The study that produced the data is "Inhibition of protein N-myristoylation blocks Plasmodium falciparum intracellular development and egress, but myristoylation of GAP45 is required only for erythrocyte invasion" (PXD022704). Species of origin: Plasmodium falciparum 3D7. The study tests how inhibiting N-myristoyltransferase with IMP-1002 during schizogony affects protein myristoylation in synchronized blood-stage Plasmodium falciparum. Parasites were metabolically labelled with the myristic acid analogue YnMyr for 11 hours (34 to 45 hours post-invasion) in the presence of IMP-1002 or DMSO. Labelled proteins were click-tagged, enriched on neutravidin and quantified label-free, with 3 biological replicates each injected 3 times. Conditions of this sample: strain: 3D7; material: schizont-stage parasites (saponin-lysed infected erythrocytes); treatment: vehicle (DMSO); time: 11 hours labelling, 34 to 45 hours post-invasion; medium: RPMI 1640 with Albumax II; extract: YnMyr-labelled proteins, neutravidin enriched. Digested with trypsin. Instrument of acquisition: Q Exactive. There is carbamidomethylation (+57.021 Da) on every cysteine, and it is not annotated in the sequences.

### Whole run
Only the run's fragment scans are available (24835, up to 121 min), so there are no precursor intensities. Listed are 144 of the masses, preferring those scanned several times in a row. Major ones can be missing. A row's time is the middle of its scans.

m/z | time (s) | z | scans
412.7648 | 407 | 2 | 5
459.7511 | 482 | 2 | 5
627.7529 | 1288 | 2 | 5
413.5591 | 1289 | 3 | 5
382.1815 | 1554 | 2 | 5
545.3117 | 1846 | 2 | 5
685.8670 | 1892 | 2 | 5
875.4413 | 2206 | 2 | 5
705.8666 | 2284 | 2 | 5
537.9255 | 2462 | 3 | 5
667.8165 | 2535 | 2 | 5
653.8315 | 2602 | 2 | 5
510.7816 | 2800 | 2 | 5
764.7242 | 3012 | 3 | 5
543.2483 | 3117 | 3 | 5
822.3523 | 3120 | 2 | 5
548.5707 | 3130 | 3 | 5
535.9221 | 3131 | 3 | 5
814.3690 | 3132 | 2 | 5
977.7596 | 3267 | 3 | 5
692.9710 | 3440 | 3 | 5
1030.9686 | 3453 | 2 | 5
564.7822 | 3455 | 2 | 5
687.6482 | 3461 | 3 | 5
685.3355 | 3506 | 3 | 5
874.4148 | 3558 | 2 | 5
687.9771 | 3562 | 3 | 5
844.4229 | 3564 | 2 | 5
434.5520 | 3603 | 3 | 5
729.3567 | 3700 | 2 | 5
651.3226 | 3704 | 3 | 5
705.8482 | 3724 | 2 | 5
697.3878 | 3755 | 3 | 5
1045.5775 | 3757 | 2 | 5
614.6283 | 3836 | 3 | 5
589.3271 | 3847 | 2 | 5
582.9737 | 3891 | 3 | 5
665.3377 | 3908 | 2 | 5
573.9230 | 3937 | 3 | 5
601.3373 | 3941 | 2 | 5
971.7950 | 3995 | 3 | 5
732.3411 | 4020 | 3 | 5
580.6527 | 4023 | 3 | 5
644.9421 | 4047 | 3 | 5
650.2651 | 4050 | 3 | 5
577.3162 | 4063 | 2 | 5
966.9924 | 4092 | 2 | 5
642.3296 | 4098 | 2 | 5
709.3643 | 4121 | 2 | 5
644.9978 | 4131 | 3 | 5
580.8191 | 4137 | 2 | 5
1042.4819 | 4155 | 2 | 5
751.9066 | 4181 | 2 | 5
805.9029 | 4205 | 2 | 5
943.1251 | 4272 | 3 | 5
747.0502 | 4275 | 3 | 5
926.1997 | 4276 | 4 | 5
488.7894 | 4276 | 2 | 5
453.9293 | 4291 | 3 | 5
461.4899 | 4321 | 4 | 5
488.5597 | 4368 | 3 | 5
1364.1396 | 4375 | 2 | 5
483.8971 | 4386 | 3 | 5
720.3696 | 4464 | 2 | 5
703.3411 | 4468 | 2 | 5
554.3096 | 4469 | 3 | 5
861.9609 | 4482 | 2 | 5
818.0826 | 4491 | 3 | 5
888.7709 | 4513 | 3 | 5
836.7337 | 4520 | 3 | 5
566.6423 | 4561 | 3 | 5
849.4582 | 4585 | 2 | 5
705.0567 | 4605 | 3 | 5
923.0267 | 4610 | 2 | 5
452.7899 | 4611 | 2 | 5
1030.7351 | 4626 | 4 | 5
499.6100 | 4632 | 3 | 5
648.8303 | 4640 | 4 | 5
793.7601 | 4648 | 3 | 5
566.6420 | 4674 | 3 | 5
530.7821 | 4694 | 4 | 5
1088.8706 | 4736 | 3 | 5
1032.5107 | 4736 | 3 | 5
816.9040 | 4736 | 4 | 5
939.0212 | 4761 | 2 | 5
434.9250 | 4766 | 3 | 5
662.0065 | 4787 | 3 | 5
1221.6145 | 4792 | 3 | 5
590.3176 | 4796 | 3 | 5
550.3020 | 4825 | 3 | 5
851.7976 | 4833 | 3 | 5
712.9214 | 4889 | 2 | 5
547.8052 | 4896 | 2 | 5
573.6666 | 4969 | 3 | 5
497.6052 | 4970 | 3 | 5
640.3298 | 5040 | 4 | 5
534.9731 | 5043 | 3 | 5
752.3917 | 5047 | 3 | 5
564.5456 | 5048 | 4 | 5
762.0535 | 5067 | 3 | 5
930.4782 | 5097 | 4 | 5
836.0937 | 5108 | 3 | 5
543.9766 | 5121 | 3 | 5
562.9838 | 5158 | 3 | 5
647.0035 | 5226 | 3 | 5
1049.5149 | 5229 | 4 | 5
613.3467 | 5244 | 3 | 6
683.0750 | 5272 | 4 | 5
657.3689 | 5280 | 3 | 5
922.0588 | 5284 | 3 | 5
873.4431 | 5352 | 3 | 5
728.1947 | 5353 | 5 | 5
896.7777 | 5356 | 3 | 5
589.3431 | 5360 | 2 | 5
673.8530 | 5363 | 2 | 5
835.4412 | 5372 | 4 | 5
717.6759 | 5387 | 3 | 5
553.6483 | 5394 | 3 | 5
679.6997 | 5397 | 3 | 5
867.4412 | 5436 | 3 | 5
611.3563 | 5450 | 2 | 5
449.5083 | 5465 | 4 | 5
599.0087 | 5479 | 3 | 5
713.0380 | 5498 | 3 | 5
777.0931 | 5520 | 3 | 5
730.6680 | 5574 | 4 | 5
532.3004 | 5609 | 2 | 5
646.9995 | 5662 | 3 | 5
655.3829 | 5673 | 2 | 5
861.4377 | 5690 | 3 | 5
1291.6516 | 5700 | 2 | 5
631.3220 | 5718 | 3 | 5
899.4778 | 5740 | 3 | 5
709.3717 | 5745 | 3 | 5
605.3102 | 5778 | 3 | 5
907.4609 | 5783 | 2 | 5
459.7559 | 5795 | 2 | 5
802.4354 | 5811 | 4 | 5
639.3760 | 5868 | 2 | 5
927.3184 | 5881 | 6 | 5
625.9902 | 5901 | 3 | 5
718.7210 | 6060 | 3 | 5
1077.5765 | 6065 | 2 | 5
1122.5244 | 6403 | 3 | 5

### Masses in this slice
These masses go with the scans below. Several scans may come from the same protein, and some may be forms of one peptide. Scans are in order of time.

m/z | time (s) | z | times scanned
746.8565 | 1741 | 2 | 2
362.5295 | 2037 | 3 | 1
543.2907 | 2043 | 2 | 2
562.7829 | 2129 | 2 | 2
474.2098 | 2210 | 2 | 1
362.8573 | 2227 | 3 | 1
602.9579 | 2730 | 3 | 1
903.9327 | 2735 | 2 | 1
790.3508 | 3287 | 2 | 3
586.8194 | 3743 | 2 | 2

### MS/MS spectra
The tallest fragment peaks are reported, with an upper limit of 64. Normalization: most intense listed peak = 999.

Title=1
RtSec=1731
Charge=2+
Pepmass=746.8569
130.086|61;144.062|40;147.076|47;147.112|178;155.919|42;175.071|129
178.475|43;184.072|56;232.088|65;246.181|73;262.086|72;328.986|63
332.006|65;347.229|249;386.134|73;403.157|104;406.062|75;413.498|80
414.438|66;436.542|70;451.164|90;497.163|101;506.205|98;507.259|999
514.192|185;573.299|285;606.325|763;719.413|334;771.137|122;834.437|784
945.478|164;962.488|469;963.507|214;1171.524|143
Best match: SSNNQQDIVCTVK (0.99)
Fragment ions:
130.086: y1-NH3
147.076: a2
147.112: y1
175.071: b2
246.181: y2
262.086: internal CT
347.229: y3
386.134: b4-NH3
403.157: b4
507.259: y4
514.192: b5-NH3
606.325: y5
719.413: y6
834.437: y7
945.478: y8-NH3
962.488: y8

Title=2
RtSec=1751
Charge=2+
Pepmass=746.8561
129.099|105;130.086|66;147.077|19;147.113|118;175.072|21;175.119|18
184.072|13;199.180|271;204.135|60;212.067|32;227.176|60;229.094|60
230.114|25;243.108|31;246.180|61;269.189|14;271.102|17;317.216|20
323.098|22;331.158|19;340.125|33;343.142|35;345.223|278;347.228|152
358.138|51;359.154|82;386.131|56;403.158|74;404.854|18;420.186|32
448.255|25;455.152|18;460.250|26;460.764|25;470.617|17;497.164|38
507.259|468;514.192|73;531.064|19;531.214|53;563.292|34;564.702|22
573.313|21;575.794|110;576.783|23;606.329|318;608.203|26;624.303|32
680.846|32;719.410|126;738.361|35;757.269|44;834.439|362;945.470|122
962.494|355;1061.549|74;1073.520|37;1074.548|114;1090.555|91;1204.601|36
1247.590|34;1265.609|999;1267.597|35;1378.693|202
The same precursor as scan 1 and at about the same time. Shared peaks include that scan's y1, y2, y3, y4, y5, y6, y7 and y8.
Best match: SSNNQQDIVCTVK (0.99)
Fragment ions:
130.086: y1-NH3
147.077: a2
147.113: y1
175.072: b2
229.094: internal NN
243.108: internal NQ
246.180: y2
271.102: b3-H2O
347.228: y3
386.131: b4-NH3
403.158: b4
507.259: y4
514.192: b5-NH3
531.214: b5
606.329: y5
719.410: y6
757.269: b7-NH3
834.439: y7
945.470: y8-NH3
962.494: y8
1073.520: y9-NH3
1090.555: y9
1204.601: y10

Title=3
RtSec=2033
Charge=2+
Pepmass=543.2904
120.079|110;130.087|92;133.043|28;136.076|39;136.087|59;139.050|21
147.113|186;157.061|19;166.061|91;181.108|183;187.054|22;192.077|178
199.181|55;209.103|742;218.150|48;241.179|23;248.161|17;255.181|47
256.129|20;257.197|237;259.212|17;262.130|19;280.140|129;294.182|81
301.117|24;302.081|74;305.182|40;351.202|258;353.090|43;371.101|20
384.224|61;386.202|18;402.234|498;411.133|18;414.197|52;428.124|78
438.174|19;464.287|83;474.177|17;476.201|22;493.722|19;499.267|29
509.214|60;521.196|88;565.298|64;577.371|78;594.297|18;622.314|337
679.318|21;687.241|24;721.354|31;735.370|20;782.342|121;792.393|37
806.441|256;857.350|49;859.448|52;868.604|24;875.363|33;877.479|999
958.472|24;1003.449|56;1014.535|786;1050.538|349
Best match: AHANDLIGFK (0.99)
Fragment ions:
120.079: F immonium
130.087: y1-NH3
147.113: y1
181.108: a2
209.103: b2
262.130: b3-H2O
280.140: b3
294.182: y2
301.117: internal AND
351.202: y3
414.197: internal ANDL
438.174: internal HAND
464.287: y4
509.214: b5
577.371: y5
792.393: b8
806.441: y7
877.479: y8
1014.535: y9

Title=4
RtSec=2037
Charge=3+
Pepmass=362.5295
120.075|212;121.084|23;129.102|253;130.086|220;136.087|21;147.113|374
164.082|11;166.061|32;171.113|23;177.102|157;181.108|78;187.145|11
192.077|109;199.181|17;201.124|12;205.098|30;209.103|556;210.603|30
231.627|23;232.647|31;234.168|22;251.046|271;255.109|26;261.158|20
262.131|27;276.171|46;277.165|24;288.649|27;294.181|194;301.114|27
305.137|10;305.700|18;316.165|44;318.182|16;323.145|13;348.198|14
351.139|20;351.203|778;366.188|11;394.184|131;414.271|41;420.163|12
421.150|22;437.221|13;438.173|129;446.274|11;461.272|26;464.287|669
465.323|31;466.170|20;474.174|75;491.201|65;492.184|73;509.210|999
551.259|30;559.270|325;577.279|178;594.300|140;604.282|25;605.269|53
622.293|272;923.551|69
Same neutral mass as scan 3, at another charge and at about the same time. Shared peaks include scan 3's b2, b5, y1, y2, y3 and y4.
Best match: AHANDLIGFK (0.99)
Fragment ions:
129.102: y1-H2O
130.086: y1-NH3
147.113: y1
171.113: internal IG
177.102: internal GF-CO
181.108: a2
205.098: internal GF
209.103: b2
232.647: y4(2+)
255.109: b5(2+)
262.131: b3-H2O
276.171: y2-H2O
294.181: y2
301.114: internal AND
318.182: internal IGF
323.145: internal HAN
351.203: y3
366.188: a4
394.184: b4
438.173: internal HAND
446.274: y4-H2O
464.287: y4
491.201: b5-H2O
492.184: b5-NH3
509.210: b5
594.300: a6
604.282: b6-H2O
605.269: b6-NH3
622.293: b6

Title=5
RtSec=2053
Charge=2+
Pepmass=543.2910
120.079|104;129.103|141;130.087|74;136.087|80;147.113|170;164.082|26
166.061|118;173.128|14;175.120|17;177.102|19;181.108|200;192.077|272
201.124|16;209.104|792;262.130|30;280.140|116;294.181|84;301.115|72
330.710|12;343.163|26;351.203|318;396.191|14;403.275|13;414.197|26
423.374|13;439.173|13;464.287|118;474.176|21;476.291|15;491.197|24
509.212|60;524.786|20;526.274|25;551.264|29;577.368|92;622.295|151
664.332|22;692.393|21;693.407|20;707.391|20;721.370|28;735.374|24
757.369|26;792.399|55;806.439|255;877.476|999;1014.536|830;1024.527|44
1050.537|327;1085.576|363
Same neutral mass as scan 4, in a different charge state and at about the same time. Recurring here: scan 4's b2, b5, b6, y1, y2, y3 and y4.
Best match: AHANDLIGFK (0.99)
Fragment ions:
120.079: F immonium
129.103: y1-H2O
130.087: y1-NH3
147.113: y1
181.108: a2
209.104: b2
262.130: b3-H2O
280.140: b3
294.181: y2
301.115: internal AND
343.163: internal NDL
351.203: y3
414.197: internal ANDL
464.287: y4
491.197: b5-H2O
509.212: b5
577.368: y5
622.295: b6
692.393: y6
735.374: b7
792.399: b8
806.439: y7
877.476: y8
1014.536: y9
1085.576: prec

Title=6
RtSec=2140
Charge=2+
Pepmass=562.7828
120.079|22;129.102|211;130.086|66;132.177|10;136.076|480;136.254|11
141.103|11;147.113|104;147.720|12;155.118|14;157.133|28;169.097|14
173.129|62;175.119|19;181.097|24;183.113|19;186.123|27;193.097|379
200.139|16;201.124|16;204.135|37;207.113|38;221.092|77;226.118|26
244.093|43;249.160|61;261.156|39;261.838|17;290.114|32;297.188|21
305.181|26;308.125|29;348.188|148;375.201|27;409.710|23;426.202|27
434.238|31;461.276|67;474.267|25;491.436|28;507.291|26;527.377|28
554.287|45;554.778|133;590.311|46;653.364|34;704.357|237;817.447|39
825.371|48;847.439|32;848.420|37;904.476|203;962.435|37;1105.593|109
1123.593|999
Best match: GYSINEISNK (0.99)
Fragment ions:
129.102: y1-H2O
130.086: y1-NH3
136.076: Y immonium
147.113: y1
173.129: internal SI-CO
183.113: internal SI-H2O
193.097: a2
201.124: internal SI
221.092: b2
244.093: internal NE
261.156: y2
290.114: b3-H2O
308.125: b3
348.188: y3
461.276: y4
590.311: y5
704.357: y6
817.447: y7
904.476: y8

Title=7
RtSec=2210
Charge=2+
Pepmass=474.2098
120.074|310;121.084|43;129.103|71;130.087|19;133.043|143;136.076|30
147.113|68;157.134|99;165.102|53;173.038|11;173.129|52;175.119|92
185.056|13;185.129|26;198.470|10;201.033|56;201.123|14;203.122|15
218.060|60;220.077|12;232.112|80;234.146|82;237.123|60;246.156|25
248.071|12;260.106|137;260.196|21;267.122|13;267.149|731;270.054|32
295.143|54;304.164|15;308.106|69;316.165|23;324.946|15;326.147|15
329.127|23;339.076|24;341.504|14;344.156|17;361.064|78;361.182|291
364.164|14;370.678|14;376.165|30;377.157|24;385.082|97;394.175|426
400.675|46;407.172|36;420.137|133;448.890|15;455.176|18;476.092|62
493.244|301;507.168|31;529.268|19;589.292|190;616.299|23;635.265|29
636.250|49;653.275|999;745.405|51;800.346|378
Best match: FFCVCSK (0.99)
Fragment ions:
129.103: y1-H2O
130.087: y1-NH3
133.043: C(cam) immonium
147.113: y1
220.077: internal CS-CO
232.112: internal CV-CO
234.146: y2
248.071: internal CS
260.106: internal CV
267.149: a2
295.143: b2
308.106: internal FC
376.165: y3-H2O
394.175: y3
400.675: y6(2+)
407.172: internal FCV
420.137: internal CVC
455.176: b3
493.244: y4
507.168: internal CVCS
635.265: y5-H2O
636.250: y5-NH3
653.275: y5
800.346: y6

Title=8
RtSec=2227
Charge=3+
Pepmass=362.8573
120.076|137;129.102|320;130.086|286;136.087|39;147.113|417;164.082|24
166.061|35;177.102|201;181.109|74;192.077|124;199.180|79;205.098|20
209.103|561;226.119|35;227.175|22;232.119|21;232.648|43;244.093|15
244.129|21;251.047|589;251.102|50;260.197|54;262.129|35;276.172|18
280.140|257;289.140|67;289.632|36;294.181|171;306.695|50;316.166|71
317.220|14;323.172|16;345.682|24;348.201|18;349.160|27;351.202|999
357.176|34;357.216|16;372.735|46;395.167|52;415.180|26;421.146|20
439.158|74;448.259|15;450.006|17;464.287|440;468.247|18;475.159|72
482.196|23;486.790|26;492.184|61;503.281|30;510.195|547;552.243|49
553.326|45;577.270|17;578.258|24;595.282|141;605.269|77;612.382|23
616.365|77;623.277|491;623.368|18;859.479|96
Against scan 5, the neutral mass is about 0.98 Da heavier. The peaks in common include scan 5's b2, b3, y1, y2, y3 and y4. Moved by the same mass: that scan's b5 to 510.195, b6 to 623.277.
Best match: AHAN[+0.9840]DLIGFK (0.99)
Fragment ions:
129.102: y1-H2O
130.086: y1-NH3
147.113: y1
177.102: internal GF-CO
181.109: a2
199.180: internal LI-CO
205.098: internal GF
209.103: b2
227.175: internal LI
232.648: y4(2+)
262.129: b3-H2O
276.172: y2-H2O
280.140: b3
294.181: y2
351.202: y3
395.167: b4
415.180: internal AN[+0.9840]DL
439.158: internal HAN[+0.9840]D
464.287: y4
482.196: a5
492.184: b5-H2O
510.195: b5
595.282: a6
605.269: b6-H2O
623.277: b6

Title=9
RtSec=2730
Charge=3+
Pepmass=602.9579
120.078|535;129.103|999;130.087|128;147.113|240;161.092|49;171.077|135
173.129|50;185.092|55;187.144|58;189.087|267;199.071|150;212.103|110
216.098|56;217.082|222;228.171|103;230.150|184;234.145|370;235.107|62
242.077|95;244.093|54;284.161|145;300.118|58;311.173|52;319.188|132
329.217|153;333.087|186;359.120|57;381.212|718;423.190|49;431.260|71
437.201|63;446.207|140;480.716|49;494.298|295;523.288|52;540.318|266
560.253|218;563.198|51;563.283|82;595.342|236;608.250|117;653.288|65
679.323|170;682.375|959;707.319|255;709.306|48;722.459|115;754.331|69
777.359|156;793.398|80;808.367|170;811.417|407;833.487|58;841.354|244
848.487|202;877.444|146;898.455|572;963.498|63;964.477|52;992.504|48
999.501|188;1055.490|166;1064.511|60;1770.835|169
Best match: VKGCDFTTSESTIFSK (0.99)
Fragment ions:
120.078: F immonium
129.103: y1-H2O
130.087: y1-NH3
147.113: y1
161.092: internal TS-CO
171.077: internal TS-H2O
189.087: internal TS
199.071: internal SE-H2O
217.082: internal SE
228.171: b2
234.145: y2
235.107: internal FS
333.087: internal GCD
381.212: y3
437.201: internal FTTS
446.207: b8-H2O(2+)
494.298: y4
560.253: b5
595.342: y5
679.323: a6
682.375: y6
707.319: b6
793.398: y7-H2O
808.367: b7
811.417: y7
898.455: y8
999.501: y9
Further peaks fit a co-eluting peptide: TKVPNPLTISTTEM[+15.9949]EK [z=3] - b2 230.150, b3 329.217, y3 423.190, b5 540.318, y6 754.331, y9 1055.490

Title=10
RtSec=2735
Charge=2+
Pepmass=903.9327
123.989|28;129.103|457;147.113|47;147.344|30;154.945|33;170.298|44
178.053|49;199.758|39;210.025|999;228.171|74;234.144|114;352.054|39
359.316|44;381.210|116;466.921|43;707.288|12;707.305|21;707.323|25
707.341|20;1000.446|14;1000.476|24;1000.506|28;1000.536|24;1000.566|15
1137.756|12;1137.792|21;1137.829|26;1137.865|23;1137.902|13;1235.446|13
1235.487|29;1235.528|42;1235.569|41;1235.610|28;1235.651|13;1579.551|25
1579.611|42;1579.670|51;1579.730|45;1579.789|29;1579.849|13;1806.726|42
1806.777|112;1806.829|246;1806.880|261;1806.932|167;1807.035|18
The same neutral mass as scan 9, in a different charge state and at about the same time. Shared peaks include that scan's b2, b6, y1, y2 and y3.
Best match: VKGCDFTTSESTIFSK (0.90)
Fragment ions:
129.103: y1-H2O
147.113: y1
228.171: b2
234.144: y2
381.210: y3
707.323: b6
1579.670: y14

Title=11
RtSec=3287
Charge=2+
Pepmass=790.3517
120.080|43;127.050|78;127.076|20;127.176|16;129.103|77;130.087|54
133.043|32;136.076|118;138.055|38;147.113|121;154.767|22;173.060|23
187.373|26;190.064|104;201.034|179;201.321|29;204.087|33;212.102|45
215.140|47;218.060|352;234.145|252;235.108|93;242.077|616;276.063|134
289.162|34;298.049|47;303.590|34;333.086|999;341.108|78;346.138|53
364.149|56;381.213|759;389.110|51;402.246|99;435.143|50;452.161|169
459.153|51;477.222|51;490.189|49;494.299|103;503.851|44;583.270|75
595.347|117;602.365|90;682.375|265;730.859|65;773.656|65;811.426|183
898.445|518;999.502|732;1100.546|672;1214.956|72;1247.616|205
Against scan 10, this peptide measures about 227.16 Da lighter. The peaks in common include scan 10's y1, y2 and y3.
Best match: GCDFTTSESTIFSK (0.99)
Fragment ions:
120.080: F immonium
129.103: y1-H2O
130.087: y1-NH3
133.043: C(cam) immonium
147.113: y1
190.064: a2
215.140: internal TI
218.060: b2
234.145: y2
235.108: internal FS
276.063: internal CD
333.086: b3
346.138: internal DFT-H2O
364.149: internal DFT
381.213: y3
494.299: y4
595.347: y5
682.375: y6
811.426: y7
898.445: y8
999.502: y9
1100.546: y10
1247.616: y11

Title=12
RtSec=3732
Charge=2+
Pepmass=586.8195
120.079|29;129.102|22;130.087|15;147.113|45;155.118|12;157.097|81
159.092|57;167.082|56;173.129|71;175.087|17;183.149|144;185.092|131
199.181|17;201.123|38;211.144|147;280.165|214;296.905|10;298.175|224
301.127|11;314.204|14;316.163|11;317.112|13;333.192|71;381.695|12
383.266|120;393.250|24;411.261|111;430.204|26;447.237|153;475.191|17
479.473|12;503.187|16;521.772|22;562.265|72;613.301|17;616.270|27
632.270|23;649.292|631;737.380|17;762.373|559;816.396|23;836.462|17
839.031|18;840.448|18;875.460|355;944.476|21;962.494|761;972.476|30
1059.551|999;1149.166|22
Best match: LPSLISDNWK (0.99)
Fragment ions:
129.102: y1-H2O
130.087: y1-NH3
147.113: y1
157.097: internal PS-CO
159.092: W immonium
167.082: internal PS-H2O
173.129: internal SL-CO
183.149: a2
185.092: internal PS
201.123: internal SL
211.144: b2
280.165: b3-H2O
298.175: b3
316.163: y2-NH3
317.112: internal SDN
333.192: y2
381.695: y6(2+)
383.266: a4
393.250: b4-H2O
411.261: b4
430.204: y3-NH3
447.237: y3
503.187: internal SDNW
521.772: y9-NH3(2+)
562.265: y4
632.270: y5-NH3
649.292: y5
762.373: y6
840.448: b8
875.460: y7
944.476: y8-H2O
962.494: y8
1059.551: y9

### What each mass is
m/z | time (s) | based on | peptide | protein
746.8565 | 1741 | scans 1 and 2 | SSNNQQDIVCTVK | PF12
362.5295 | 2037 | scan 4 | AHANDLIGFK | PF12
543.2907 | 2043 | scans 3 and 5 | AHANDLIGFK | PF12
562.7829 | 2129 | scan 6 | GYSINEISNK | PF12
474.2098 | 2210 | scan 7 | FFCVCSK | PF12
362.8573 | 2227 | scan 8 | AHAN[+0.9840]DLIGFK | PF12
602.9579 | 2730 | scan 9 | VKGCDFTTSESTIFSK | PF12
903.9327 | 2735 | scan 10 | VKGCDFTTSESTIFSK | PF12
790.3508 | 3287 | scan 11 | GCDFTTSESTIFSK | PF12
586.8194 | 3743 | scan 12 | LPSLISDNWK | PF12

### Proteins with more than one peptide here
- Scans 1, 2, 3, 4, 5, 6, 7, 8, 9, 10, 11 and 12: 7 peptides of Merozoite surface protein P12 (PF12, C6KSX0). These scans cover residues 176-224 and 272-288 of its 347 residues.